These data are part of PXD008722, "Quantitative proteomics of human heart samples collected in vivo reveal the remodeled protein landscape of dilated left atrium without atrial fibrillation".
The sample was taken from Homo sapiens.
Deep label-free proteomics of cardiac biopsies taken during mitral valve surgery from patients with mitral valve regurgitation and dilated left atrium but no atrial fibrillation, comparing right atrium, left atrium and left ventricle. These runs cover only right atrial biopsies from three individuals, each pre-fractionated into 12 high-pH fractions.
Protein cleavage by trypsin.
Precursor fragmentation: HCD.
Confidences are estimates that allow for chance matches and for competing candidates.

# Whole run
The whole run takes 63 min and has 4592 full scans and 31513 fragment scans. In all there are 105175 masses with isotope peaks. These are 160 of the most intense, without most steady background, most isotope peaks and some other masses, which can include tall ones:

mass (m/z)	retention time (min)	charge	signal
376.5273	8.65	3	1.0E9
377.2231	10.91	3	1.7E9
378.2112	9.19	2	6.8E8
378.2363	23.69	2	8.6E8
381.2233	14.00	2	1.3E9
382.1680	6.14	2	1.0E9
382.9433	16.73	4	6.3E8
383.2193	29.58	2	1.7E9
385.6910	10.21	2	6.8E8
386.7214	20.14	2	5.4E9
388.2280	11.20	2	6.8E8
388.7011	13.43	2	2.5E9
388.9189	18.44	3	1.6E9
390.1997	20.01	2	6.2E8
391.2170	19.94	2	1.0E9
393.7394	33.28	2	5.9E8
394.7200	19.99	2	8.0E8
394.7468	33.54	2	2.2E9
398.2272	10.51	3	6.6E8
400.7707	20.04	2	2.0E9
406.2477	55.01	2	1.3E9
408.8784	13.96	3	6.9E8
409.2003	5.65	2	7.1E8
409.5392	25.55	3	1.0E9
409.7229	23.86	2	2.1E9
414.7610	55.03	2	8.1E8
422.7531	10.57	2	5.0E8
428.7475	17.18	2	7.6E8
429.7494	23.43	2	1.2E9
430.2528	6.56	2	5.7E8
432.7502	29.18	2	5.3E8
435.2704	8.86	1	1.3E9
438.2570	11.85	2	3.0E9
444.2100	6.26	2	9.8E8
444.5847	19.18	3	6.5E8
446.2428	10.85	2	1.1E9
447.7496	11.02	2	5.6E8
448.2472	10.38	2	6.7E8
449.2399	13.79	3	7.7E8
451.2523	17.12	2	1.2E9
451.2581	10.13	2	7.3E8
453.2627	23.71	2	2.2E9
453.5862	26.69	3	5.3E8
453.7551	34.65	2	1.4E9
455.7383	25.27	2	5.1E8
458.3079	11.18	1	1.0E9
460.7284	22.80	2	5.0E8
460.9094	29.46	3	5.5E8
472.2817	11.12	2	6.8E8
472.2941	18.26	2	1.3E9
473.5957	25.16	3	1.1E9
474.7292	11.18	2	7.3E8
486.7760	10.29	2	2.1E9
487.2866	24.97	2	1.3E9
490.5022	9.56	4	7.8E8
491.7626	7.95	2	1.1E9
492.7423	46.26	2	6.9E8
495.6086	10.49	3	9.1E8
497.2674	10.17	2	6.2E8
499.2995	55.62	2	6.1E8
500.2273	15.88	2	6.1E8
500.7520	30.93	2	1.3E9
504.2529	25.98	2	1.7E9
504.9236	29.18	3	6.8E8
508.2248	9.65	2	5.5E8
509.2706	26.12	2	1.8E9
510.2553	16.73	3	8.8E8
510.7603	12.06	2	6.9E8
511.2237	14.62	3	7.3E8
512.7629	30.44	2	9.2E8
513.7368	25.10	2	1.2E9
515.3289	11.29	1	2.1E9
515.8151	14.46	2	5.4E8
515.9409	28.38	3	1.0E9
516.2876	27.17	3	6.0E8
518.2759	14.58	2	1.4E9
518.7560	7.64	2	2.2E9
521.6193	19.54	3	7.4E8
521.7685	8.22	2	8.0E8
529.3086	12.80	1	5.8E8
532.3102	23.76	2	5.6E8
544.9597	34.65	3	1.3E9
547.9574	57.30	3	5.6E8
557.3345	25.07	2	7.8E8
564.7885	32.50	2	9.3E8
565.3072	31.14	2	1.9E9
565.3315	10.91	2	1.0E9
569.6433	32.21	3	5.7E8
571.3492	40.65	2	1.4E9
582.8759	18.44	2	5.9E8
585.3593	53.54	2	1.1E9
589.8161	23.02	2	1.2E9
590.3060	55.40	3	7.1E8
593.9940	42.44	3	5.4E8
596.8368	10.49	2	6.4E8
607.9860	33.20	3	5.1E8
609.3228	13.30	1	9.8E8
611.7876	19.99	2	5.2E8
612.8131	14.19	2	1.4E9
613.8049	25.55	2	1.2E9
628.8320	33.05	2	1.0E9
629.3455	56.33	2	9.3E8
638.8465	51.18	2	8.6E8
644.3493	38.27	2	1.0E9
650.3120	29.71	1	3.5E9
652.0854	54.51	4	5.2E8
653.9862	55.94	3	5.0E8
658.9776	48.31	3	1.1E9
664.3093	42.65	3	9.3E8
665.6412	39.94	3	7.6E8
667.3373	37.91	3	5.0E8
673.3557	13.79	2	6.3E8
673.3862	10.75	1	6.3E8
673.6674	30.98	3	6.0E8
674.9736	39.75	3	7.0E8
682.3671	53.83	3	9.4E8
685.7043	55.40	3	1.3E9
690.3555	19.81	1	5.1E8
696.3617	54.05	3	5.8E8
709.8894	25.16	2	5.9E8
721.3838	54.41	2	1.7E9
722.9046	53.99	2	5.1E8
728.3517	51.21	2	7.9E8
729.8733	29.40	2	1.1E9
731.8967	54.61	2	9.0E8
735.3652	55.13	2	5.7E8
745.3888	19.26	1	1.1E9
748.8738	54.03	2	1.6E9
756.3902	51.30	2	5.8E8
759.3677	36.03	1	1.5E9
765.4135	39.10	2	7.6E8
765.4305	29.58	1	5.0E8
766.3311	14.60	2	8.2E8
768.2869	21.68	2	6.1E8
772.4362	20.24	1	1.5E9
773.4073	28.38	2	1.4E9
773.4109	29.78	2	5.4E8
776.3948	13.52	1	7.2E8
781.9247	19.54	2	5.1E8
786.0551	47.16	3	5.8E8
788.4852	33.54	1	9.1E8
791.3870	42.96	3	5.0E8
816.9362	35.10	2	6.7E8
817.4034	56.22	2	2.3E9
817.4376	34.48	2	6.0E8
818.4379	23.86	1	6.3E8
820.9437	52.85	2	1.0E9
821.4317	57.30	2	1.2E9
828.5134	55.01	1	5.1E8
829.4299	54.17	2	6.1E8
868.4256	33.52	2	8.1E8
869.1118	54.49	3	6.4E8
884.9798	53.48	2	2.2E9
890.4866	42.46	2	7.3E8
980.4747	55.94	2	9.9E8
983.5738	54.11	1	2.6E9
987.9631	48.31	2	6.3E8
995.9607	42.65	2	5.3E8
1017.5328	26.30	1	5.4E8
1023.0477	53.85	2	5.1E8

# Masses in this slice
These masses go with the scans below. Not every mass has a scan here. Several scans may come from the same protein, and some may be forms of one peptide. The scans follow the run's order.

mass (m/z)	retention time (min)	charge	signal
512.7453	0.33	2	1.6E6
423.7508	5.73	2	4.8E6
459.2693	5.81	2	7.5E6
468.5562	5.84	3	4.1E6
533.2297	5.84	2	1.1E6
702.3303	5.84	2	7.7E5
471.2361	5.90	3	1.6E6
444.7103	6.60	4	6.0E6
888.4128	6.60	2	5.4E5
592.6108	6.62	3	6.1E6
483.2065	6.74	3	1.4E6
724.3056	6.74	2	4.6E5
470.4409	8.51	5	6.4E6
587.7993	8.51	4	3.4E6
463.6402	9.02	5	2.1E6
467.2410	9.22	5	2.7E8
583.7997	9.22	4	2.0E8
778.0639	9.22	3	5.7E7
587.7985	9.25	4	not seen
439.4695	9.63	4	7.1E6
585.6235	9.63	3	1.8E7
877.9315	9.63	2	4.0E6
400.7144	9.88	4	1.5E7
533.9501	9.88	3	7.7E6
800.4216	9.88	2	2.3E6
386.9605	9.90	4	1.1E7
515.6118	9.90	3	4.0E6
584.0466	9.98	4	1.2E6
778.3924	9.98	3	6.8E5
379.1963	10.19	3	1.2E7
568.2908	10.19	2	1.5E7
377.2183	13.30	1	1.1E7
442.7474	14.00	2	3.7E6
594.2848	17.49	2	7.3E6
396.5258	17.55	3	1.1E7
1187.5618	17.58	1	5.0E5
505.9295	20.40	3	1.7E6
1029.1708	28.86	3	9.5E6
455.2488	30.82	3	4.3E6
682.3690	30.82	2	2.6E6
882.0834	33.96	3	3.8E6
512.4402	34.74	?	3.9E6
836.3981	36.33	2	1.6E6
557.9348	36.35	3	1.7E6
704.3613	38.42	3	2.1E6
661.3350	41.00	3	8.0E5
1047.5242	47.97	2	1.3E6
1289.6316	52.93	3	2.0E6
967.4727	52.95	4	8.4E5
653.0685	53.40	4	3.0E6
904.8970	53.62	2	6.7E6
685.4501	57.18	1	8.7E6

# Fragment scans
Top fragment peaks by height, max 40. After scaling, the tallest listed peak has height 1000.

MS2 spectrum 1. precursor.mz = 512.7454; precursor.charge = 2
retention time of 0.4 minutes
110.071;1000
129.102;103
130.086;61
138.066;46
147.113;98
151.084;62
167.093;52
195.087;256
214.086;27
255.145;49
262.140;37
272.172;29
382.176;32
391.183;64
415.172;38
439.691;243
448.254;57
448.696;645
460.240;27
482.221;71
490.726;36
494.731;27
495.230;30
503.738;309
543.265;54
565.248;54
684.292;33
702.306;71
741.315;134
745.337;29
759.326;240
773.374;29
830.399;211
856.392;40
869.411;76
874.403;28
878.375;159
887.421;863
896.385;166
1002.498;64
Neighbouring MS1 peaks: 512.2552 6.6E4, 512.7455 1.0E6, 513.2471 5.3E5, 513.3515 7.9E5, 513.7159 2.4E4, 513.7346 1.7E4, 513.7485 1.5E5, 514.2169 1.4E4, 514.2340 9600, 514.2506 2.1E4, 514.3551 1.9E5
Sequence: no confident match

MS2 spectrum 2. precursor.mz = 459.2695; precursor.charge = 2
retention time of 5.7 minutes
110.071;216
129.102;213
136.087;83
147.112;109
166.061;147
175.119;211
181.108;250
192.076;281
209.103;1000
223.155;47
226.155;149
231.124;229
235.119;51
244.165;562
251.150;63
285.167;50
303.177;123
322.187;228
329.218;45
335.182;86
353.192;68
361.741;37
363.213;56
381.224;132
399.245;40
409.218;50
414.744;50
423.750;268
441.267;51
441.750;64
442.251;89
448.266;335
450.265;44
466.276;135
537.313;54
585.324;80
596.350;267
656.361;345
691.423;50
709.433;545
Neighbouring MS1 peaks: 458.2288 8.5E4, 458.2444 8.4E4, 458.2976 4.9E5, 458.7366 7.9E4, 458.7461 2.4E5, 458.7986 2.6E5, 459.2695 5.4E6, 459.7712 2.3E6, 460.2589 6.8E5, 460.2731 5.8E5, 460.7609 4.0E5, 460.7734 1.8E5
Sequence: AHLSKHPK
Match probability: 99%
Also possible: -
Marked peaks:
209.10: b2
244.17: y2
709.43: y6
656.36: b6-H2O
423.75: y7++
596.35: y5
181.11: a2
322.19: b3
110.07: imm(H)
129.10: y1-H2O
226.16: y2-H2O
466.28: int(HLSK)
381.22: y3
147.11: y1
335.18: int(SKH-H2O)
353.19: int(SKH)
251.15: int(HL)
363.21: y3-H2O
537.31: b5
235.12: int(HP)
409.22: b4
691.42: y6-H2O
414.74: y7-H2O++
223.16: int(HL-CO)
329.22: int(LSK)
450.27: precursor-H2O++

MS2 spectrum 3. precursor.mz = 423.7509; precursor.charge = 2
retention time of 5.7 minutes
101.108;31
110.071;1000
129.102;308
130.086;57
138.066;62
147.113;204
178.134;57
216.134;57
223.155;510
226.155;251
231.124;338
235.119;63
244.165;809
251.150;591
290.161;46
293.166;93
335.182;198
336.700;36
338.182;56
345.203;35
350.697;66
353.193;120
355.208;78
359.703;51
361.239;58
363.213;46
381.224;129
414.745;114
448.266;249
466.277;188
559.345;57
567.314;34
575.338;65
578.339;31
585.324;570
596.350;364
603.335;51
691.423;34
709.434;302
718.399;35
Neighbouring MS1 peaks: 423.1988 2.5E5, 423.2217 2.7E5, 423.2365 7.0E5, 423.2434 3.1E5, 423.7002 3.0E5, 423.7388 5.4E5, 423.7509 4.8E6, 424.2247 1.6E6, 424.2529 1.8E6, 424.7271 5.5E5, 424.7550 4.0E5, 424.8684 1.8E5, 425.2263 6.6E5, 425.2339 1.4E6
Relative to scan 2, the neutral mass is about 71.04 Da lighter. Shared peaks include scan 2's y1, y2, y3, y5 and y6. Shifted by that mass: scan 2's b3 to 251.15 (b2 here), b4 to 338.18 (b3 here), b5 to 466.28 (b4 here).
Sequence: HLSKHPK
Match probability: 99%
Also possible: -
Marked peaks:
110.07: imm(H)
244.17: y2
251.15: b2
585.32: b5-H2O
223.16: a2
596.35: y5
129.10: y1-H2O
709.43: y6
226.16: y2-H2O
448.27: b4-H2O
147.11: y1
335.18: int(SKH-H2O)
466.28: b4
381.22: y3
353.19: int(SKH)
414.75: precursor-H2O++
293.17: b5-H2O++
350.70: b6++
575.34: a5
235.12: int(HP)
130.09: y1-NH3
216.13: int(SK)
338.18: b3
603.34: b5
363.21: y3-H2O
691.42: y6-H2O
101.11: imm(K)
578.34: y5-H2O

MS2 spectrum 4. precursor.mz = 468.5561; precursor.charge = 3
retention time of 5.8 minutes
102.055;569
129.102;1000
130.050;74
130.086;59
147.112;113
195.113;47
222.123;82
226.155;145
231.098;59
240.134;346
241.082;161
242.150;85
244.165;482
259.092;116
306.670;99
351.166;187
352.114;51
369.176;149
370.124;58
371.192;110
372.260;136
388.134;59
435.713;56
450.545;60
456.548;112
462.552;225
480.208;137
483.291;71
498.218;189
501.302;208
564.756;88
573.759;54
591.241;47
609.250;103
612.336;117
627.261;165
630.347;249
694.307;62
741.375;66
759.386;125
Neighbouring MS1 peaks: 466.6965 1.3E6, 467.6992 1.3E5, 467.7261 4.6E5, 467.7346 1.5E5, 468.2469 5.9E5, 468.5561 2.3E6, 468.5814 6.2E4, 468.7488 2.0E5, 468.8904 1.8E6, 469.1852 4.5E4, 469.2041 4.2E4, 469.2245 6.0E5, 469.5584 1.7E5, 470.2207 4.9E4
Sequence: EKEEEEEEKPK
Match probability: 99%
Also possible: -
Marked peaks:
129.10: y1-H2O
102.06: a1
244.17: y2
240.13: b2-H2O
630.35: y5
462.55: precursor-H2O+++
501.30: y4
498.22: b4-H2O
627.26: b5-H2O
241.08: int(EE-H2O)
369.18: b3-H2O
226.16: y2-H2O
372.26: y3
759.39: y6
612.34: y5-H2O
259.09: int(EE)
147.11: y1
371.19: y6-H2O++
306.67: y5-H2O++
564.76: y9-H2O++
242.15: y4-H2O++
483.29: y4-H2O
741.38: y6-H2O
130.09: y1-NH3
388.13: int(EEE)
231.10: int(EE-CO)
370.12: int(EEE-H2O)
435.71: y7-H2O++
573.76: y9++

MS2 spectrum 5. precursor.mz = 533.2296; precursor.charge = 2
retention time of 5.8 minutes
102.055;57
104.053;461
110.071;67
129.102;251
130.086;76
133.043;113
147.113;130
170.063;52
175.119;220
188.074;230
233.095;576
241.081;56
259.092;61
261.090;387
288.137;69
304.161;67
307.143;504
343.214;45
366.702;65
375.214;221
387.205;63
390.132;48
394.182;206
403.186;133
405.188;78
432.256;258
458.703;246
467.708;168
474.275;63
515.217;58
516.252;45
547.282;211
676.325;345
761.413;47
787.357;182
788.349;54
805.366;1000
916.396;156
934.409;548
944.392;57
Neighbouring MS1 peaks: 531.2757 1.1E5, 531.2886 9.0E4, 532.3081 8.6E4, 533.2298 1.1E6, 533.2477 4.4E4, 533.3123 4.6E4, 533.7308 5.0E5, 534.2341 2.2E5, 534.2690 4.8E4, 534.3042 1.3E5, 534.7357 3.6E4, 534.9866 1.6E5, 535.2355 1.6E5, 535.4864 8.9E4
Sequence: MEEEDKER
Match probability: 99%
Also possible: -
Marked peaks:
805.37: y6
233.10: a2
934.41: y7
104.05: imm(M)
261.09: b2
676.33: y5
432.26: y3
458.70: y7-H2O++
175.12: y1
547.28: y4
394.18: y6-H2O++
787.36: y6-H2O
467.71: y7++
916.40: y7-H2O
403.19: y6++
304.16: y2
259.09: int(EE)
102.06: imm(E)
241.08: int(EE-H2O)
390.13: b3

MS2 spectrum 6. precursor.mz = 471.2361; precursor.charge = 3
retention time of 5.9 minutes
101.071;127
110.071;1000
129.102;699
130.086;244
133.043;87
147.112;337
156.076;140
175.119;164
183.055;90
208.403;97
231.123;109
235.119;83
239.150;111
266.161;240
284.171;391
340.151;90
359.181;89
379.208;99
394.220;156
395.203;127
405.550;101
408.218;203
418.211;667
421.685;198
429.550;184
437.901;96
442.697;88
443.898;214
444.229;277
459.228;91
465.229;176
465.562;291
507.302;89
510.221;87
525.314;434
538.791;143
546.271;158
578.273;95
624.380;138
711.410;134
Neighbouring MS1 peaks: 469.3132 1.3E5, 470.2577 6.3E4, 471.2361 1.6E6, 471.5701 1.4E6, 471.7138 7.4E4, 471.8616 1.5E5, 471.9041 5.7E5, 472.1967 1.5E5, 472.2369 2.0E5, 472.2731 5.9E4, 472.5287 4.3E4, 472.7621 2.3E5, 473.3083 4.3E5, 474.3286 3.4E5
Sequence: QKHM[+15.9949]C[+57.0215]SVLQHK
Match probability: 99%
Also possible: -
Marked peaks:
110.07: imm(H)
129.10: y1-H2O
525.31: y4
284.17: y2
147.11: y1
465.56: precursor-NH3+++
130.09: y1-NH3
266.16: y2-H2O
465.23: precursor-H2O+++
546.27: y9-CH4SO++
394.22: b3
624.38: y5
711.41: y6
395.20: y3-NH3
101.07: a1
239.15: b2-H2O
379.21: int(LQH)
578.27: y9++
507.30: y4-H2O
133.04: imm(C(cam))

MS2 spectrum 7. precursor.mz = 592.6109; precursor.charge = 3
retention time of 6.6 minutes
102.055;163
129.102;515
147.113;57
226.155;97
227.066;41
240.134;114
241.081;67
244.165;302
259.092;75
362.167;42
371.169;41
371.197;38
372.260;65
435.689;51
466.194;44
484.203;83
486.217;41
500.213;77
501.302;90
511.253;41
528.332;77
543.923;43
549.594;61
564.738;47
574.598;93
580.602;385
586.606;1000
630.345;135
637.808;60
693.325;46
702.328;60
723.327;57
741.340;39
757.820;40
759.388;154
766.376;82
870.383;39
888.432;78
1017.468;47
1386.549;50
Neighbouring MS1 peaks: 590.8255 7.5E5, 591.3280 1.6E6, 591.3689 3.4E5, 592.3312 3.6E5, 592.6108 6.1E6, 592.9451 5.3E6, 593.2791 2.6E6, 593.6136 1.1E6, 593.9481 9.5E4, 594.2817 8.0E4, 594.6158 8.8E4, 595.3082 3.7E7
Against scan 4, this peptide measures about 372.16 Da heavier. Shared peaks include scan 4's y1, y2, y3, y4, y5 and y6.
Sequence: EDKEKEEEEEEKPK
Match probability: 99%
Also possible: -
Marked peaks:
586.61: precursor-H2O+++
129.10: y1-H2O
244.17: y2
102.06: a1
759.39: y6
630.35: y5
226.16: y2-H2O
501.30: y4
484.20: b4-H2O
766.38: y12++
888.43: y7
500.21: b8-H2O++
259.09: int(EE)
241.08: int(EE-H2O)
372.26: y3
549.59: y13+++
637.81: y10++
702.33: y11++
147.11: y1
1386.55: b11-H2O
1017.47: y8
564.74: b9-H2O++
693.33: y11-H2O++
511.25: y12+++
371.17: b6-H2O++
227.07: b2-H2O
757.82: b12-H2O++
741.34: b6-H2O
870.38: b7-H2O

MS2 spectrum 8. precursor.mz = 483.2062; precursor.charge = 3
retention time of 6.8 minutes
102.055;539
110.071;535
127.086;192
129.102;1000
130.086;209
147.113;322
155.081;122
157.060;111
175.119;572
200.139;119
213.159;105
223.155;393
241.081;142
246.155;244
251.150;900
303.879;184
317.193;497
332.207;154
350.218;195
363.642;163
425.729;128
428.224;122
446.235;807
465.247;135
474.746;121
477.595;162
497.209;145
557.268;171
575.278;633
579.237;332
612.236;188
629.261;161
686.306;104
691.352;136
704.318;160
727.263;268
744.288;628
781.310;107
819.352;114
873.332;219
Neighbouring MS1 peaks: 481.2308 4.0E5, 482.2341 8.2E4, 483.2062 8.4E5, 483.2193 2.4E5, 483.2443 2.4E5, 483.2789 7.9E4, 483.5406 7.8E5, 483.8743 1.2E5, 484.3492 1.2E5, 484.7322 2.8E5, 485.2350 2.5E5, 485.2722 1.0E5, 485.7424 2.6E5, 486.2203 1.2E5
Sequence: QRNDDDEEEAAR
Match probability: 99%
Also possible: -
Marked peaks:
446.24: y4
575.28: y5
744.29: b6
175.12: y1
102.06: imm(E)
317.19: y3
727.26: b6-NH3
246.16: y2
873.33: b7
612.24: b5-NH3
557.27: y5-H2O
363.64: b6-H2O++
629.26: b5
704.32: y6
497.21: b4-NH3
428.22: y4-H2O
819.35: y7
686.31: y6-H2O

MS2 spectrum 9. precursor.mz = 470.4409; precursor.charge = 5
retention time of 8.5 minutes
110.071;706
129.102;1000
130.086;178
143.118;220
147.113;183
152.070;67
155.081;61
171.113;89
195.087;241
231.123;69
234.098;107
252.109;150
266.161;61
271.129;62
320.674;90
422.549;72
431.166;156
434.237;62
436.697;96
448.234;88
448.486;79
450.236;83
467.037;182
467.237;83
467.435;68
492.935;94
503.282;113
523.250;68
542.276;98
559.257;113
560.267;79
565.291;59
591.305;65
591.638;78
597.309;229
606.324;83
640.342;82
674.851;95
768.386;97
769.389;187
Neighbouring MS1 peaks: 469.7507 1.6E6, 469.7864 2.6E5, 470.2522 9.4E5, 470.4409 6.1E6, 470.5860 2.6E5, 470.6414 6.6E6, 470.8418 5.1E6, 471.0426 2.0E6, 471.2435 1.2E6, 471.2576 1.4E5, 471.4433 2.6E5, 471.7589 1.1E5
Sequence: none found

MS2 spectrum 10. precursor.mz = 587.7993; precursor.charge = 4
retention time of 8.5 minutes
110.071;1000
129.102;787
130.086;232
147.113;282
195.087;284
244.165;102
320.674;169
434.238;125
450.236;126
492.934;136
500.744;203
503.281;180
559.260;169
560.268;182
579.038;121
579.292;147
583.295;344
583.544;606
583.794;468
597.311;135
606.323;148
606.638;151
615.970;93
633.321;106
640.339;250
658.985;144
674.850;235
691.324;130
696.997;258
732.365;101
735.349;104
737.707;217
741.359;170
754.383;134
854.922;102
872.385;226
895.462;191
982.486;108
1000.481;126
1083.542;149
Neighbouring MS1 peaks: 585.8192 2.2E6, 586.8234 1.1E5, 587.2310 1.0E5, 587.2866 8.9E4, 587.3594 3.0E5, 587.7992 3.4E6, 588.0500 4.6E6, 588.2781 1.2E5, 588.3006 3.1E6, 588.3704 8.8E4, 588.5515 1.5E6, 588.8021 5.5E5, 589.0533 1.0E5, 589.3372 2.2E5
Sequence: unassigned

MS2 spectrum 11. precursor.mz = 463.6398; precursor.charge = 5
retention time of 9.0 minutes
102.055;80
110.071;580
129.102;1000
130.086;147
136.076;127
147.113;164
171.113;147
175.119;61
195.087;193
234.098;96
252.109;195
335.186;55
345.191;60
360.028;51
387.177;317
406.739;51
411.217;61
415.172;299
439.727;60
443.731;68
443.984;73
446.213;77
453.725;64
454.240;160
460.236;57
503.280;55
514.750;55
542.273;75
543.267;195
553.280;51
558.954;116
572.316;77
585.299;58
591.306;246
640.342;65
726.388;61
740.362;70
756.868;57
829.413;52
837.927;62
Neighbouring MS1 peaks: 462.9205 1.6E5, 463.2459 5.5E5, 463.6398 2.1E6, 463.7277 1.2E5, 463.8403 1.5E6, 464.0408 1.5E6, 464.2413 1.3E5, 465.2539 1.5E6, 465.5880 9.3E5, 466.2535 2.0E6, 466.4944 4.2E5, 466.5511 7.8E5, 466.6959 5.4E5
Sequence: HGGYKPTD[-18.0106]KHKTDLNHENLK
Match probability: 25%
Also possible: HGGYKPT[-18.0106]DKHKTDLNHENLK (confidence 5%); HGGYKPTDKHKTD[-18.0106]LNHENLK (confidence 5%)
Positional isomers that this scan does not fully resolve.
Marked peaks (best match):
129.10: y1-H2O
110.07: imm(H)
387.18: a4
415.17: b4
591.31: y15+++
543.27: b5
252.11: b3
195.09: b2
147.11: y1
130.09: y1-NH3
136.08: imm(Y)
558.95: b15+++
234.10: b3-H2O
102.06: imm(E)
542.27: y9++
640.34: y5
837.93: b15++
411.22: b11+++
460.24: precursor-NH3^5
503.28: y4
829.41: b15-NH3++

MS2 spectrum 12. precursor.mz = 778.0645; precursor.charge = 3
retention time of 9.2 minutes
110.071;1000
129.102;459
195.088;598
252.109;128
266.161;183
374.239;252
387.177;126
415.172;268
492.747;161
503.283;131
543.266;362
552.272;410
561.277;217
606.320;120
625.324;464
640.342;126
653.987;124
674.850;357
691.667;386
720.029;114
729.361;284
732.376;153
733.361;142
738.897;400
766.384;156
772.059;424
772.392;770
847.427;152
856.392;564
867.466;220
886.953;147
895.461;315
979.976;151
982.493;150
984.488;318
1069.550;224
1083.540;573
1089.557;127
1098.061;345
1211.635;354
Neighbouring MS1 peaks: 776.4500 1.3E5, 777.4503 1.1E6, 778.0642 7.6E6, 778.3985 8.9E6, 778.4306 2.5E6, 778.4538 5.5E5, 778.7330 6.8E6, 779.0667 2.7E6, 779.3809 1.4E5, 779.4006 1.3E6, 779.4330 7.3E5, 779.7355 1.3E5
Sequence: HGGYKPTDKHKTDLNHENLK
Match probability: 99%
Also possible: -
Marked peaks:
110.07: imm(H)
772.39: precursor-NH3+++
195.09: b2
1083.54: y9
856.39: b8
625.32: b11++
129.10: y1-H2O
772.06: precursor-H2O+++
552.27: b10-H2O++
738.90: y12++
543.27: b5
674.85: y11++
1211.64: y10
1098.06: y19++
984.49: b9
895.46: y15++
415.17: b4
374.24: y3
1069.55: y18++
867.47: y7
561.28: b10++
266.16: int(KH)
492.75: b9++
732.38: y19+++
979.98: b17++
982.49: y8
886.95: y15-NH3++
733.36: b13++
503.28: y4
252.11: b3
1089.56: y19-NH3++
640.34: y5
387.18: a4
606.32: y10++

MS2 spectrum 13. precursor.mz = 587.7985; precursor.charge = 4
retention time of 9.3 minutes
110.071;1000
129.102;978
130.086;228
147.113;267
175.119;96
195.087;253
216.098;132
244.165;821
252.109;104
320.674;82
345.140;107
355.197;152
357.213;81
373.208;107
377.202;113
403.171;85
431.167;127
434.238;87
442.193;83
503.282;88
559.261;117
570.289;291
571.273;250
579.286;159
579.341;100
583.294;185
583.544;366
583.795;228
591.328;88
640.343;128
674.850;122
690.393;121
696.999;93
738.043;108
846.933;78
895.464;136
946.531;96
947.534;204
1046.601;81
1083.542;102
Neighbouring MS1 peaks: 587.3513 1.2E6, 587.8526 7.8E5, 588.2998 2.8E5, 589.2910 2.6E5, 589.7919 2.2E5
Sequence: none found

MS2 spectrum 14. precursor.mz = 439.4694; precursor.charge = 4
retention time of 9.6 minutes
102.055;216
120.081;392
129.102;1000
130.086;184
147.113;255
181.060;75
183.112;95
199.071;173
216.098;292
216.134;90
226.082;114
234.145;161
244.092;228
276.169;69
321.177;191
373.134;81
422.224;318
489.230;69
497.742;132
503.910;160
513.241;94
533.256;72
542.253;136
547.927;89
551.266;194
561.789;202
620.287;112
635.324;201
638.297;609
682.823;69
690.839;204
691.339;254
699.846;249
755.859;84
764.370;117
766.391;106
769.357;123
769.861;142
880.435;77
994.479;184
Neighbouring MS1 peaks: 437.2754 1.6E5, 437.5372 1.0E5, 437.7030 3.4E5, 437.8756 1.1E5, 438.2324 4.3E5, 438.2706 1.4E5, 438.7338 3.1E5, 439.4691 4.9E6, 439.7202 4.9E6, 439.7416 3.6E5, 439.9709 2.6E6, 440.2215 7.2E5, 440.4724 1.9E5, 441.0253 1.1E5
Sequence: INEEFKNNKSETSSK
Match probability: 99%
Also possible: -
Marked peaks:
129.10: y1-H2O
638.30: y6
120.08: imm(F)
422.22: y4
216.10: int(NE-CO)
147.11: y1
691.34: y12-H2O++ iso1
699.85: y12++
244.09: int(NE)
102.06: imm(E)
690.84: y12-H2O++
561.79: y10++
635.32: y11++
551.27: y5
321.18: y3
130.09: y1-NH3
994.48: y9
234.15: y2
497.74: y9++
764.37: y13++
226.08: int(NE-H2O)
620.29: y6-H2O
766.39: y7
216.13: y2-H2O
547.93: y14+++
755.86: y13-NH3++
373.13: int(NEE)
880.44: y8
533.26: y5-H2O
276.17: int(FK)
489.23: y9-NH3++

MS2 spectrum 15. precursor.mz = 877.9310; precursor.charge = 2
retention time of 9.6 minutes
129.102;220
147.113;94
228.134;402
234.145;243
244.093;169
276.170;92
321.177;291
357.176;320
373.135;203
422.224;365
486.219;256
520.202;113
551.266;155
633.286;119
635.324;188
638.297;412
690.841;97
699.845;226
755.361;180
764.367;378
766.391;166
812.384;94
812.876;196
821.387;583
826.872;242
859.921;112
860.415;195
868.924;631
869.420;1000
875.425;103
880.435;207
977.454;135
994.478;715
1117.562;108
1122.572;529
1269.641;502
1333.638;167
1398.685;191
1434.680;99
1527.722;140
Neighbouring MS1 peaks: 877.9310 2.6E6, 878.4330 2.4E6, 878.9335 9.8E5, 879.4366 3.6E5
The same neutral mass as scan 14, in a different charge state and at about the same time. The peaks in common include scan 14's y5, y6, y7, y8, y9, y11++, y12++ and y13++.
Sequence: INEEFKNNKSETSSK
Match probability: 99%
Also possible: -
Marked peaks:
869.42: precursor-NH3++
994.48: y9
868.92: precursor-H2O++
821.39: y14++
1122.57: y10
1269.64: y11
638.30: y6
228.13: b2
764.37: y13++
422.22: y4
357.18: b3
321.18: y3
486.22: b4
234.15: y2
699.85: y12++
129.10: y1-H2O
880.44: y8
373.14: int(NEE)
812.88: y14-NH3++
1398.69: y12
635.32: y11++
755.36: y13-H2O++
244.09: int(NE)
1333.64: b11
766.39: y7
551.27: y5
1527.72: y13
977.45: y9-NH3
633.29: b5
520.20: int(NEEF)
1117.56: b9
875.43: b7
1434.68: b12
690.84: y12-H2O++
147.11: y1
812.38: y14-H2O++
276.17: int(FK)

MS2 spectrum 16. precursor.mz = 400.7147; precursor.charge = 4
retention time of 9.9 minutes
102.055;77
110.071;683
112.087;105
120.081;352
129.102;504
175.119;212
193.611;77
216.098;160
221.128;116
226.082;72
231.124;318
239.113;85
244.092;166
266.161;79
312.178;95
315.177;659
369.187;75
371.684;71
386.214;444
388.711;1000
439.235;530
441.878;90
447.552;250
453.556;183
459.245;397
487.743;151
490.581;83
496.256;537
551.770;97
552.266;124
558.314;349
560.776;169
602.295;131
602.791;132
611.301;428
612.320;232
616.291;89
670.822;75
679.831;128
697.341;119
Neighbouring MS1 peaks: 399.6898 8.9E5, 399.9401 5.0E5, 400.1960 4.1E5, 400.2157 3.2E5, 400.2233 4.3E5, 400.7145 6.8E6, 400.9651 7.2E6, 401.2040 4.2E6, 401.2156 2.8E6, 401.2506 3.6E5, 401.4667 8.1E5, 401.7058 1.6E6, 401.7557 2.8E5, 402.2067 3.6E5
Sequence: LKHTENTFSRPGGR
Match probability: 99%
Also possible: -
Marked peaks:
388.71: y7++
110.07: imm(H)
315.18: y6++
496.26: y9++
439.24: y8++
386.21: y4
611.30: y11++
120.08: imm(F)
612.32: y6-NH3
175.12: y1
453.56: y12+++
560.78: y10++
244.09: int(EN)
216.10: int(NT)
487.74: y9-NH3++
602.79: y11-NH3++
602.30: y11-H2O++
679.83: y12++
552.27: y10-NH3++
112.09: imm(R-NH3)
551.77: y10-H2O++
239.11: int(HT)
266.16: int(KH)
193.61: y4++
102.06: imm(E)
670.82: y12-H2O++
369.19: y4-NH3
226.08: int(EN-H2O)

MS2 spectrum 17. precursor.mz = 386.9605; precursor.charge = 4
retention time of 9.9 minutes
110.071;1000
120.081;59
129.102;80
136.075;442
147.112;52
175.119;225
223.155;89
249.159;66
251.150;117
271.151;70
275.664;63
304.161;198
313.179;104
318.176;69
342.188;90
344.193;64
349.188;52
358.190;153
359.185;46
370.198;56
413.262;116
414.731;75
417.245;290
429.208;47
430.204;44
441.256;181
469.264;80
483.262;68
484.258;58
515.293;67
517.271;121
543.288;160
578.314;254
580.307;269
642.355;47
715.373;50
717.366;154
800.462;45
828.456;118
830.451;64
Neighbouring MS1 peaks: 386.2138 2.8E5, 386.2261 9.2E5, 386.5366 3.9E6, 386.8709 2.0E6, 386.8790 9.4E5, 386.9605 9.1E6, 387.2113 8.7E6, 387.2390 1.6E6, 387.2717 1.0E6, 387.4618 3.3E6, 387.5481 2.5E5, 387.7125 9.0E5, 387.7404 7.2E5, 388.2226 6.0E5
Sequence: NRAVHHLHYIER
Match probability: 99%
Also possible: -
Marked peaks:
110.07: imm(H)
136.08: imm(Y)
417.25: y3
580.31: y4
578.31: b5
175.12: y1
304.16: y2
441.26: b4
717.37: y5
358.19: b6++
828.46: b7
251.15: int(HL)
413.26: a4
342.19: b3
223.16: int(HL-CO)
414.73: b7++
271.15: b2
483.26: b8++
830.45: y6
484.26: y7++
349.19: b6-H2O++
715.37: b6
359.19: y5++
800.46: a7
Probable second peptide in the scan: DRGTIVAQGGGK, charge 3, m/z 386.88; its peaks: y1 147.11, y4 318.18, b4 430.20, y6 517.27, b5 543.29, b6 642.36

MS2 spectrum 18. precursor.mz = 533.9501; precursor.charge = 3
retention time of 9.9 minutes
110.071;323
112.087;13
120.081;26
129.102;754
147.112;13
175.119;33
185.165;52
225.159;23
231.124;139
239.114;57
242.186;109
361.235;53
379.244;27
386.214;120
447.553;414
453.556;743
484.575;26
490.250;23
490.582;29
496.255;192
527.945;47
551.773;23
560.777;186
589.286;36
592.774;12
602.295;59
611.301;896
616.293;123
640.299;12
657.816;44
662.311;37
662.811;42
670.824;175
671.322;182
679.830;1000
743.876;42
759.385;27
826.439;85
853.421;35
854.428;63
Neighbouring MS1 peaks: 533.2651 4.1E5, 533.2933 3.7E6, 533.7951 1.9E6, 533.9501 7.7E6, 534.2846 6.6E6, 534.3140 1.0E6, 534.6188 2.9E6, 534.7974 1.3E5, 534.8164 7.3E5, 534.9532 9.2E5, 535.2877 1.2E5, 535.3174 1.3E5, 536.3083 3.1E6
Same neutral mass as scan 16, in a different charge state and at about the same time. Recurring here: scan 16's y1, y4, y9++, y10++, y11++, y12++ and y12+++.
Sequence: LKHTENTFSRPGGR
Match probability: 99%
Also possible: -
Marked peaks:
679.83: y12++
611.30: y11++
453.56: y12+++
110.07: imm(H)
496.26: y9++
560.78: y10++
671.32: y12-NH3++
670.82: y12-H2O++
386.21: y4
242.19: b2
602.30: y11-H2O++
239.11: int(HT)
361.24: b3-H2O
527.95: precursor-H2O+++
743.88: y13++
175.12: y1
379.24: b3
759.39: y7-NH3
120.08: imm(F)
225.16: b2-NH3
551.77: y10-H2O++
112.09: imm(R-NH3)

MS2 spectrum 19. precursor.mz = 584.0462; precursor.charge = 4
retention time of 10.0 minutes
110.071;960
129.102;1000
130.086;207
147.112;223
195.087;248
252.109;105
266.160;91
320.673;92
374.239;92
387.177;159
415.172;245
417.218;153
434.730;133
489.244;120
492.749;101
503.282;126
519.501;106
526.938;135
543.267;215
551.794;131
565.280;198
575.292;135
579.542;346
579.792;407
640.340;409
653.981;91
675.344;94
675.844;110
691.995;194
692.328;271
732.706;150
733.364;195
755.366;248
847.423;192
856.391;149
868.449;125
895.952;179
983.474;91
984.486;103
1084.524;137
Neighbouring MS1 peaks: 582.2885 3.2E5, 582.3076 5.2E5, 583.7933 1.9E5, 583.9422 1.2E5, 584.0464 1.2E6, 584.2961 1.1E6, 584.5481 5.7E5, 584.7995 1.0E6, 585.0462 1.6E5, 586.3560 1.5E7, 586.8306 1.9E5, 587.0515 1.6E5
Compared with scan 12, the neutral mass is about 0.98 Da heavier. The peaks in common include that scan's b5, b8, b9, b9++, b13++, y3, y4 and y5. Shifted by that mass, divided by the ion's charge: that scan's y7 to 868.45, y8 to 983.47, y9 to 1084.52, y11++ to 675.34, y15++ to 895.95.
Sequence: HGGYKPTDKHKTDLN[+0.9840]HENLK
Match probability: 99%
Also possible: -
Marked peaks:
129.10: y1-H2O
110.07: imm(H)
640.34: y5
579.79: precursor-NH3++++
579.54: precursor-H2O++++
692.33: b18+++ iso1
195.09: b2
755.37: y6
415.17: b4
147.11: y1
543.27: b5
130.09: y1-NH3
565.28: b15+++
733.36: b13++
692.00: b18+++
847.42: b15++
895.95: y15++
387.18: a4
417.22: b11+++
732.71: y19+++
856.39: b8
1084.52: y9
526.94: b14+++
434.73: y7++
503.28: y4
868.45: y7
489.24: b13+++
675.84: b12++
252.11: b3
984.49: b9
492.75: b9++
675.34: y11++
374.24: y3
320.67: y5++
653.98: b17+++
266.16: int(KH)
983.47: y8

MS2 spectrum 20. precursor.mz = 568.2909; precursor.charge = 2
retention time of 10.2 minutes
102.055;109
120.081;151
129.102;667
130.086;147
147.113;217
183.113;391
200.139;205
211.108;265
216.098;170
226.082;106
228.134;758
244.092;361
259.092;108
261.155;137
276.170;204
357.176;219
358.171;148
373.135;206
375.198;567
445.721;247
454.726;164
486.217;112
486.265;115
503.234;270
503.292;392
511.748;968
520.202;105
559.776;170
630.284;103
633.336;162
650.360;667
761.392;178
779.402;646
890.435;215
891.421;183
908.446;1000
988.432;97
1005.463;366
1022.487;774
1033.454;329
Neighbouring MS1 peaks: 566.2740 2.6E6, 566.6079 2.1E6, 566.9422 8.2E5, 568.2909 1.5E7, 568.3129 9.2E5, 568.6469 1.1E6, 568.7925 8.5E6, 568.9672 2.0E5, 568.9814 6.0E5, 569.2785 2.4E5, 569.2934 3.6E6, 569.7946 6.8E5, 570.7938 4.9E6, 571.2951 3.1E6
Against scan 15, the neutral mass is about 619.28 Da lighter. The peaks in common include that scan's b2, b3, b4 and y1. Moved by the same mass: that scan's y8 to 261.16 (y2 here), y9 to 375.20 (y3 here), y10 to 503.29 (y4 here), y11 to 650.36 (y5 here), y12 to 779.40 (y6 here).
Sequence: INEEFKNNK
Match probability: 99%
Also possible: -
Marked peaks:
908.45: y7
511.75: y8++
1022.49: y8
228.13: b2
129.10: y1-H2O
650.36: y5
779.40: y6
375.20: y3
503.29: y4
1005.46: y8-NH3
244.09: int(NE)
503.23: y8-NH3++
211.11: b2-NH3
445.72: y7-H2O++
357.18: b3
147.11: y1
890.44: y7-H2O
373.14: int(NEE)
200.14: a2
276.17: int(FK)
891.42: y7-NH3
559.78: precursor-NH3++
216.10: int(NE-CO)
454.73: y7++
633.34: y5-NH3
120.08: imm(F)
358.17: y3-NH3
130.09: y1-NH3
261.16: y2
486.27: y4-NH3
486.22: b4
102.06: imm(E)
259.09: int(EE)
226.08: int(NE-H2O)
520.20: int(NEEF)

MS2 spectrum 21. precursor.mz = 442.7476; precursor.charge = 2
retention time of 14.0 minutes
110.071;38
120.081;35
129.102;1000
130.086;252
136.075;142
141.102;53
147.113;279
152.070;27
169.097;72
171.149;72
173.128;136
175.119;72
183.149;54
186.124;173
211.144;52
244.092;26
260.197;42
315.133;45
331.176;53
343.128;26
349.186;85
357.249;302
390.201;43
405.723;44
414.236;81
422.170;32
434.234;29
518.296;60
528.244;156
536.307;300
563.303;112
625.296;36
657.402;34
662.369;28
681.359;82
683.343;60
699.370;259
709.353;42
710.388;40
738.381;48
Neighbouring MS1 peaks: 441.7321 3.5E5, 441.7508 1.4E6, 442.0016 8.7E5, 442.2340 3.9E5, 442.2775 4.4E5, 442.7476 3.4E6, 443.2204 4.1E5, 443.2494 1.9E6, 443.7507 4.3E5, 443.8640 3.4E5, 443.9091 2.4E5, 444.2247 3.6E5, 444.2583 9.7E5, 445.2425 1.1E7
Sequence: unknown

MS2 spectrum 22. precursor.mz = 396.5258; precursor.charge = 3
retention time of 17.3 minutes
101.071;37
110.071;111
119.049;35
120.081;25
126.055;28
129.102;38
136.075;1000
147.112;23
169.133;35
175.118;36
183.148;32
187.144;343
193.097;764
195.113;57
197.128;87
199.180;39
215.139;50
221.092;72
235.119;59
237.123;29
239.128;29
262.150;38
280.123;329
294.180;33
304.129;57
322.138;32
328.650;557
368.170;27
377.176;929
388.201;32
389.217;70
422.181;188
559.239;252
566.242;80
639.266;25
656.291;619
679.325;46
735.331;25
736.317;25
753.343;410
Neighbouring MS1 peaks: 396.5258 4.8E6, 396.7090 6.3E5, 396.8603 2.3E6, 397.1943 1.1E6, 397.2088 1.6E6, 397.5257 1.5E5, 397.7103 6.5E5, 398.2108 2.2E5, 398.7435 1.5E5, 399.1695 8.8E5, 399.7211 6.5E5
Sequence: GYTLPPHC[+57.0215]SR
Match probability: 99%
Also possible: -
Marked peaks:
136.08: imm(Y)
377.18: y6++
193.10: a2
656.29: y5
328.65: y5++
753.34: y6
187.14: int(TL-CO)
280.12: y4++
559.24: y4
422.18: y3
110.07: imm(H)
197.13: int(TL-H2O)
221.09: b2
235.12: int(PH)
195.11: int(PP)
304.13: b3-H2O
215.14: int(TL)
262.15: y2
175.12: y1
322.14: b3
368.17: y6-H2O++
639.27: y5-NH3
736.32: y6-NH3
735.33: y6-H2O

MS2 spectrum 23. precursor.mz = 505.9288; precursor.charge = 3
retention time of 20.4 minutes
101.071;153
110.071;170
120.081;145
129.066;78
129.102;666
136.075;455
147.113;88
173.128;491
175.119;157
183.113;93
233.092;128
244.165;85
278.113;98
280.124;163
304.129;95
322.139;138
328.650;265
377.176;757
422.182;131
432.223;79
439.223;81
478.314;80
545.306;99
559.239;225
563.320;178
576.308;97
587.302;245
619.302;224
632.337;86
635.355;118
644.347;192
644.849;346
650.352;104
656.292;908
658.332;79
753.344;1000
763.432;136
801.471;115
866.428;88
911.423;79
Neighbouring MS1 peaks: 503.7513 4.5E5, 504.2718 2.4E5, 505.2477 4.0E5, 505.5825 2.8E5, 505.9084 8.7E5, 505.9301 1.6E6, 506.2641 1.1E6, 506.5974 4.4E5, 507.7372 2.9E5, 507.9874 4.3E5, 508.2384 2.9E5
Compared with scan 22, this peptide measures about 328.21 Da heavier. The peaks in common include that scan's y1, y3, y4, y4++, y5, y5++, y6 and y6++. Moved by the same mass: that scan's b3 to 650.35 (b6 here).
Sequence: SIKGYTLPPHC[+57.0215]SR
Match probability: 99%
Also possible: -
Marked peaks:
753.34: y6
656.29: y5
377.18: y6++
173.13: a2
136.08: imm(Y)
328.65: y5++
559.24: y4
619.30: b11-NH3++
110.07: imm(H)
280.12: y4++
175.12: y1
322.14: int(GYT)
763.43: b7
422.18: y3
650.35: b6
304.13: int(GYT-H2O)
183.11: b2-H2O
866.43: y7
632.34: b6-H2O
439.22: y11+++
658.33: y11++

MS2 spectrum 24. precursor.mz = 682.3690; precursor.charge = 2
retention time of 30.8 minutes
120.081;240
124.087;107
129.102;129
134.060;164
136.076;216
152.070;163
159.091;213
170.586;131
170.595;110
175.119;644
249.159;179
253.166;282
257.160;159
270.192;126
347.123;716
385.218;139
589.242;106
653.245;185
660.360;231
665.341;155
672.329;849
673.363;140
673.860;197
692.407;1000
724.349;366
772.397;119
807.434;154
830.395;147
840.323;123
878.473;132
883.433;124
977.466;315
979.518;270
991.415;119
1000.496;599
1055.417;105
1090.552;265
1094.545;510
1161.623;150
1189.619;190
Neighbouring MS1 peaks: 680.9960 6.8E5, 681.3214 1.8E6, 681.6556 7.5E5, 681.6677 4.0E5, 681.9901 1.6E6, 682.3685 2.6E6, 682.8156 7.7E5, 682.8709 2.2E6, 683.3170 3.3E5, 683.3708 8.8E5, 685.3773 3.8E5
Sequence: LRDTADGTFLVR
Match probability: 99%
Also possible: -
Marked peaks:
692.41: y6
672.33: b6
175.12: y1
1094.55: y10
977.47: b9
253.17: b2-NH3
979.52: y9
1090.55: b10
120.08: imm(F)
673.86: precursor-NH3++
1189.62: b11
257.16: y2-NH3
807.43: y7
1161.62: a11
830.40: b8
673.36: precursor-H2O++
385.22: b3
878.47: y8
270.19: b2

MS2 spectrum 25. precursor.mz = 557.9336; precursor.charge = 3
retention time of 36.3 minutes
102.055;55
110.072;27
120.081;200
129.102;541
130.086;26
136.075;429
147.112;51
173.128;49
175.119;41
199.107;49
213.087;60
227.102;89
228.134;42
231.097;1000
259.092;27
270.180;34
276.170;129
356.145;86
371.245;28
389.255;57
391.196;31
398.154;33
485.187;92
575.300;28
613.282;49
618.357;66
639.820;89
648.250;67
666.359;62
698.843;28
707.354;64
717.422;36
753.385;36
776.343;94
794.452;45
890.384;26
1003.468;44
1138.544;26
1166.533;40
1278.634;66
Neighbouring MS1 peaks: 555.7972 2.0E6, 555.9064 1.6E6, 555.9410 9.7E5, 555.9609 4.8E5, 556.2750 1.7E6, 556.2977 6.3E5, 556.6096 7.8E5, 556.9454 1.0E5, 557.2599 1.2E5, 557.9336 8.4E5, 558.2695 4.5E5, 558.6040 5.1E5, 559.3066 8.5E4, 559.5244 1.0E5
Sequence: FKLNYKPEEEYPD
Match probability: 99%
Also possible: -
Marked peaks:
231.10: y2
136.08: imm(Y)
120.08: imm(F)
276.17: b2
485.19: int(PEEE)
227.10: int(PE)
639.82: b10++
356.15: int(PEE)
648.25: int(PEEEY)
1278.63: b10
666.36: b5
213.09: y2-H2O
389.26: b3
102.06: imm(E)
199.11: int(PE-CO)
794.45: b6
228.13: int(LN)
391.20: int(LNY)
371.25: b3-H2O
575.30: b9++
259.09: int(EE)

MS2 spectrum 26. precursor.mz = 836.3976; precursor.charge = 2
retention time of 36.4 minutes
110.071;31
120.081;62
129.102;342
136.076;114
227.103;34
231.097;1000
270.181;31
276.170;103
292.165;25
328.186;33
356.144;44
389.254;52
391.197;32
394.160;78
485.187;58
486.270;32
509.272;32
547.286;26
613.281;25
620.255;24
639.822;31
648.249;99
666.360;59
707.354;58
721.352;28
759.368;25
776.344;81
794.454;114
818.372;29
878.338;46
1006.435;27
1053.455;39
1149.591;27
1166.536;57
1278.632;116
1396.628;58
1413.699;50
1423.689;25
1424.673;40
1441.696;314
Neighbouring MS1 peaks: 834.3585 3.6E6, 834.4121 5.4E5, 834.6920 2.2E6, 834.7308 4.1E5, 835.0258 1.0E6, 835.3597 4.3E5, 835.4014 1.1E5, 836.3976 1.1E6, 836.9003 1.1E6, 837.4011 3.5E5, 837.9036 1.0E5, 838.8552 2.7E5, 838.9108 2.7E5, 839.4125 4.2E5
The same neutral mass as scan 25, at another charge and at about the same time. The peaks in common include scan 25's b2, b3, b5, b6, b10, b10++ and y2.
Sequence: FKLNYKPEEEYPD
Match probability: 98%
Also possible: -
Marked peaks:
231.10: y2
1441.70: b11
1278.63: b10
794.45: b6
136.08: imm(Y)
276.17: b2
648.25: int(PEEEY)
394.16: y3
120.08: imm(F)
666.36: b5
1396.63: y11
485.19: int(PEEE)
389.25: b3
1413.70: a11
878.34: y7
356.14: int(PEE)
1424.67: b11-NH3
227.10: int(PE)
391.20: int(LNY)
486.27: b4-NH3
639.82: b10++
721.35: b11++
1006.44: y8
1149.59: b9
1423.69: b11-H2O
292.17: int(YK)

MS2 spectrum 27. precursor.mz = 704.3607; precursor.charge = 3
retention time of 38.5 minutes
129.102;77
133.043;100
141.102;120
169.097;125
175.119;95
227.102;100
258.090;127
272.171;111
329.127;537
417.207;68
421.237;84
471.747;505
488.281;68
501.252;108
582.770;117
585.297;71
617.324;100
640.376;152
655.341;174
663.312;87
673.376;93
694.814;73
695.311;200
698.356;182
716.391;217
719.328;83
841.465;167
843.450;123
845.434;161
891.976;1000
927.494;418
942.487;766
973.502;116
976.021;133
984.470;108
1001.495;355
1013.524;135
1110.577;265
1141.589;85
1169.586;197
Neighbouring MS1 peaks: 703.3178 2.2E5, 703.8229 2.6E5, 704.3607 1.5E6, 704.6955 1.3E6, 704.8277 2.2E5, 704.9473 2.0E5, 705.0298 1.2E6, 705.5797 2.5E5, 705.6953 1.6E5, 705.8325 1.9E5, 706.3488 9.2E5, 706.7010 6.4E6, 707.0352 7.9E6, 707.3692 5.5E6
Sequence: C[+57.0215]PAPPRGPPAPAPEVEELAR
Match probability: 99%
Also possible: -
Marked peaks:
891.98: y17++
942.49: y8
329.13: b3
471.75: y8++
927.49: y18++
1001.50: b10
1110.58: y10
716.39: y6
1169.59: b12
845.43: y7
1013.52: y9
976.02: y19++
258.09: b2
169.10: int(PA)
843.45: y16++
141.10: int(PA-CO)
973.50: a10
984.47: b10-NH3
501.25: b10++
617.32: y5
133.04: a1
227.10: int(PE)
175.12: y1
1141.59: a12
719.33: b7-NH3
585.30: b12++
417.21: b8++
488.28: y4

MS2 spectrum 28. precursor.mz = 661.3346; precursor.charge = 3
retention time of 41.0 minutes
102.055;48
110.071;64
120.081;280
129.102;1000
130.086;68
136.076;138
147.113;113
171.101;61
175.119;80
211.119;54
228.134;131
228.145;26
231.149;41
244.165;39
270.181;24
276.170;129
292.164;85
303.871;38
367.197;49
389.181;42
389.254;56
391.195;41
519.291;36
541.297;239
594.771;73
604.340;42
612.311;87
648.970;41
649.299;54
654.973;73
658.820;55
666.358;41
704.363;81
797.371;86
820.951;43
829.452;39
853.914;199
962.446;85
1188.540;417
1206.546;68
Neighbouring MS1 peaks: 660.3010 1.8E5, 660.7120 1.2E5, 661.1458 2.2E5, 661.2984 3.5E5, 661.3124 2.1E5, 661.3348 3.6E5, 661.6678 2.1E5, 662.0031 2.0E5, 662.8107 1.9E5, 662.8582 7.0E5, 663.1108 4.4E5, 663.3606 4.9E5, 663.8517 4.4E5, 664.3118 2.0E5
Relative to scan 26, the neutral mass is about 310.20 Da heavier. The peaks in common include scan 26's b2, b3 and b5. Shifted by that mass: scan 26's y2 to 541.30 (y5 here), y3 to 704.36 (y6 here), y7 to 1188.54 (y10 here).
Sequence: FKLNYKPEEEYPD[-18.0106]LSK
Match probability: 75%
Also possible: FKLNYKPEEEYPDLS[-18.0106]K (confidence 10%)
Positional isomers that this scan does not fully resolve.
Marked peaks (best match):
129.10: y1-H2O
1188.54: y10
120.08: imm(F)
541.30: y5
853.91: y14++
136.08: imm(Y)
228.13: int(LN)
276.17: b2
147.11: y1
612.31: y15+++
797.37: y13++
292.16: int(YK)
962.45: y8
704.36: y6
594.77: y10++
130.09: y1-NH3
389.25: b3
658.82: y11++
102.06: imm(E)
391.20: int(LNY)
666.36: b5
519.29: int(KLNY)

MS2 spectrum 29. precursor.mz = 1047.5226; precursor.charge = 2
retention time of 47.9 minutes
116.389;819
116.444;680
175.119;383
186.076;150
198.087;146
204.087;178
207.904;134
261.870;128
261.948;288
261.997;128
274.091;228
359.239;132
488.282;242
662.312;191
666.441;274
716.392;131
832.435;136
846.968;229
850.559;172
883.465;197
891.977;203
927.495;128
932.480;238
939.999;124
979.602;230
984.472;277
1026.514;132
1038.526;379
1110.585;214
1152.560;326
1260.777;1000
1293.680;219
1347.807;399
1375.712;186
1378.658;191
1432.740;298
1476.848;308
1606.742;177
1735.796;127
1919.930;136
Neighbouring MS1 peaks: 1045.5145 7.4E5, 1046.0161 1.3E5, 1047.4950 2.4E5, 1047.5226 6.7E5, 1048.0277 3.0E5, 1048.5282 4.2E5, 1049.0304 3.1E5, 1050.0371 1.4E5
Against scan 27, the neutral mass is about 17.03 Da lighter. Recurring here: scan 27's y1, y4, y6, y10, y17++ and y18++. Shifted by that mass: scan 27's b10 to 984.47, b12 to 1152.56.
Sequence: C[+39.9949]PAPPRGPPAPAPEVEELAR
Match probability: 75%
Also possible: -
Marked peaks:
175.12: y1
1038.53: precursor-H2O++
1152.56: b12
1432.74: y14
984.47: b10
488.28: y4
1110.59: y10
891.98: y17++
883.47: y17-NH3++
1378.66: b14
662.31: b6
1375.71: y13
1919.93: b19
359.24: y3
716.39: y6
927.50: y18++
1735.80: b17

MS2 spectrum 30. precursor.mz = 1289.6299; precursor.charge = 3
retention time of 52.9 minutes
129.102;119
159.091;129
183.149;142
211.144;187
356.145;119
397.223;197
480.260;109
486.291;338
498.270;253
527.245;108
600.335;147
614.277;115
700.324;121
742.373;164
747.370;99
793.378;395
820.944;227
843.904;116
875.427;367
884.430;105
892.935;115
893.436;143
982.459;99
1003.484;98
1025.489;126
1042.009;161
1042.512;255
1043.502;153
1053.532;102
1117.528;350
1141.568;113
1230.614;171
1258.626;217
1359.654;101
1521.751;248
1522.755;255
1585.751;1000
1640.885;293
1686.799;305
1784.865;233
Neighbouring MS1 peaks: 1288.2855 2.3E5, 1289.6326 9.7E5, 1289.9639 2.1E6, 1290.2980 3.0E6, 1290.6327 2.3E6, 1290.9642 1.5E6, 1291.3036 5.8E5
Sequence: SAGQENLETLKSPETQAPLWTPEEINQGAM[+15.9949]NPLEK
Match probability: 90%
Also possible: -
Marked peaks:
875.43: y8
1117.53: y10
486.29: y4
1686.80: y15
1522.76: y14-CH4SO iso1
1042.51: y18++ iso1
498.27: int(PLWT)
1521.75: y14-CH4SO
1784.87: b17
1258.63: b12
397.22: int(PLW)
211.14: int(PL)
1230.61: y11
1042.01: y18++
1043.50: b10
600.34: y5
893.44: b17++ iso1
183.15: int(PL-CO)
159.09: imm(W)
1025.49: b10-H2O
700.32: b7
356.15: int(PEE)
129.10: y1-H2O
843.90: y15++
892.94: b17++
1141.57: b21++
527.25: int(PETQA)
884.43: b17-NH3++
1053.53: y10-CH4SO
1359.65: y12
747.37: y6
1003.48: y9

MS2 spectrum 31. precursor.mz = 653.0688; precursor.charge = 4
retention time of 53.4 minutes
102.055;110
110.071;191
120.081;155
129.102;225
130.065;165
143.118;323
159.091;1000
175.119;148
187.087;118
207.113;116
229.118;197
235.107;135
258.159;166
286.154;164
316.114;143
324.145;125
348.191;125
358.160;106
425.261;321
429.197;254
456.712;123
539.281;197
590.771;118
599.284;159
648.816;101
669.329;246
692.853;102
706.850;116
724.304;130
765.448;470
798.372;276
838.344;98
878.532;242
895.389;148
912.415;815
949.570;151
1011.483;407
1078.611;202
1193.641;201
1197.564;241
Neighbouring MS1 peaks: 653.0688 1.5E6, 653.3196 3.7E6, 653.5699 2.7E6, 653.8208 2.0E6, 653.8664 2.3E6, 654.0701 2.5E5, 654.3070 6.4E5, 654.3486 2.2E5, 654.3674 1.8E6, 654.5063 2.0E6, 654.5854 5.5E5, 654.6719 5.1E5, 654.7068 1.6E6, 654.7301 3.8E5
Sequence: GIWHN[+0.9840]DNKSFLVWVNEEDHLR
Match probability: 80%
Also possible: GIWHNDN[+0.9840]KSFLVWVNEEDHLR (confidence 10%)
Positional isomers that this scan does not fully resolve.
Marked peaks (best match):
159.09: imm(W)
912.42: y7
1011.48: y8
143.12: a2
425.26: y3
798.37: y6
669.33: y5
1197.56: y9
110.07: imm(H)
258.16: int(VW-CO)
286.15: int(VW)
599.28: y9++
120.08: imm(F)
175.12: y1
895.39: y7-NH3
235.11: int(SF)
724.30: b6
324.15: int(WH)
348.19: int(SFL)
456.71: y7++
590.77: y9-NH3++
706.85: b12++
207.11: int(SF-CO)
102.06: imm(E)
648.82: y10++
838.34: b7

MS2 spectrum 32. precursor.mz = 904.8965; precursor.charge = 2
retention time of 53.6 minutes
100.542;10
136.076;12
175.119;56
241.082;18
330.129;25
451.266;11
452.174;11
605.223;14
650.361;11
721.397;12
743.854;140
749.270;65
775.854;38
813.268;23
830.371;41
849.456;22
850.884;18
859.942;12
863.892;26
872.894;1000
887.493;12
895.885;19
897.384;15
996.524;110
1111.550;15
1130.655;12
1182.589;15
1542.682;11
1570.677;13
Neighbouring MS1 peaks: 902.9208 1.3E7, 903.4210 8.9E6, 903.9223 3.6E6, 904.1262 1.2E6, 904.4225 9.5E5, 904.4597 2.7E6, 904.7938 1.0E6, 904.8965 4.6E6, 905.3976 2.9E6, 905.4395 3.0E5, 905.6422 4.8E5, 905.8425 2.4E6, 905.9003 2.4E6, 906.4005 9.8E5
Sequence: none found

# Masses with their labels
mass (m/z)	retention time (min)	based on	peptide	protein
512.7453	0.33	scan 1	unlabelled	-
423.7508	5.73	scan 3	HLSKHPK	CKM
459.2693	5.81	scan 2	AHLSKHPK	CKM
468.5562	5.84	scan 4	EKEEEEEEKPK	CALD1
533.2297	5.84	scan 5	MEEEDKER	CALD1
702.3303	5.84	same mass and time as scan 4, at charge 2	EKEEEEEEKPK	CALD1
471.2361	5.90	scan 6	QKHM[+15.9949]C[+57.0215]SVLQHK	LRRFIP2
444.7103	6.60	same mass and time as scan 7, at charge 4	EDKEKEEEEEEKPK	CALD1
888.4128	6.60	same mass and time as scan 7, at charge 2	EDKEKEEEEEEKPK	CALD1
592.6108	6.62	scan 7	EDKEKEEEEEEKPK	CALD1
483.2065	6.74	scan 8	QRNDDDEEEAAR	CALD1
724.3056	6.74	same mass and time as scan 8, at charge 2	QRNDDDEEEAAR	CALD1
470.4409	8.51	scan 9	unlabelled	-
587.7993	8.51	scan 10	unlabelled	-
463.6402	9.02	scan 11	HGGYKPTD[-18.0106]KHKTDLNHENLK (only a guess)	CKM, if the peptide is right
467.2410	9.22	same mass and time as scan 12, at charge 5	HGGYKPTDKHKTDLNHENLK	CKM
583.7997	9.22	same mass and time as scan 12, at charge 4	HGGYKPTDKHKTDLNHENLK	CKM
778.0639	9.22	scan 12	HGGYKPTDKHKTDLNHENLK	CKM
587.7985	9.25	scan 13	unlabelled	-
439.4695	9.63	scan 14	INEEFKNNKSETSSK	LYRM7
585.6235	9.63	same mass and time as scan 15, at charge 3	INEEFKNNKSETSSK	LYRM7
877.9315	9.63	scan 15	INEEFKNNKSETSSK	LYRM7
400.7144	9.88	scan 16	LKHTENTFSRPGGR	CALD1
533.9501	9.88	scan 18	LKHTENTFSRPGGR	CALD1
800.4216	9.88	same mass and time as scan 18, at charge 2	LKHTENTFSRPGGR	CALD1
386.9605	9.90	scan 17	NRAVHHLHYIER	MRPS5
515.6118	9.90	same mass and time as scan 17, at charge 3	NRAVHHLHYIER	MRPS5
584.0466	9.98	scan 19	HGGYKPTDKHKTDLN[+0.9840]HENLK	CKM
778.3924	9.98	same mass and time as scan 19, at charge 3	HGGYKPTDKHKTDLN[+0.9840]HENLK	CKM
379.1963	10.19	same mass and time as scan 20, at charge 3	INEEFKNNK	LYRM7
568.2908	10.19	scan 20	INEEFKNNK	LYRM7
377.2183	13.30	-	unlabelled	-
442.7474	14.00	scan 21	unlabelled	-
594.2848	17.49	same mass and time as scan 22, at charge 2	GYTLPPHC[+57.0215]SR	CKM
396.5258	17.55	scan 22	GYTLPPHC[+57.0215]SR	CKM
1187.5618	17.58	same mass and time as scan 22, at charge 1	GYTLPPHC[+57.0215]SR	CKM
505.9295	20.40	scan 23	SIKGYTLPPHC[+57.0215]SR	CKM
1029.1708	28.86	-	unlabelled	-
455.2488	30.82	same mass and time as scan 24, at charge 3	LRDTADGTFLVR	PIK3R1
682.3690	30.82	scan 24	LRDTADGTFLVR	PIK3R1
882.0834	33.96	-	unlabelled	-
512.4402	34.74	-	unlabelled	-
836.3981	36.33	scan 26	FKLNYKPEEEYPD	CKM
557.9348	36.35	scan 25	FKLNYKPEEEYPD	CKM
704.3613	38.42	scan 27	C[+57.0215]PAPPRGPPAPAPEVEELAR	NES
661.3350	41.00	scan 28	FKLNYKPEEEYPD[-18.0106]LSK (site uncertain)	CKM
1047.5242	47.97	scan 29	C[+39.9949]PAPPRGPPAPAPEVEELAR (uncertain)	NES, if the peptide is right
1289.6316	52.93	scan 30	SAGQENLETLKSPETQAPLWTPEEINQGAM[+15.9949]NPLEK	NES
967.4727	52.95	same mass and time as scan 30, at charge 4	SAGQENLETLKSPETQAPLWTPEEINQGAM[+15.9949]NPLEK	NES
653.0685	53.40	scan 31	GIWHN[+0.9840]DNKSFLVWVNEEDHLR (site uncertain)	CKM
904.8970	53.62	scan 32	unlabelled	-
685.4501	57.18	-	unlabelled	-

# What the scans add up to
- Scans 2, 3, 12, 19, 22, 23, 25, 26, 28 and 31: 8 peptides of Creatine kinase M-type (CKM, P06732). These scans cover residues 10-25, 97-116, 136-148, 216-236 and 300-307 of its 381 residues. Scan 11 may belong here too.
- Scans 4, 5, 7, 8, 16 and 18: 5 peptides of Caldesmon (CALD1, Q05682). These scans cover residues 28-39, 186-199, 257-264 and 503-516 of its 793 residues.
- Scans 14, 15 and 20: 2 peptides of Complex III assembly factor LYRM7 (LYRM7, Q5U5X0). These scans cover residues 36-50 of its 104 residues.
- Scans 27 and 30: 2 peptides of Nestin (NES, P48681). These scans cover residues 161-180 and 831-865 of its 1621 residues. Scan 29 may belong here too.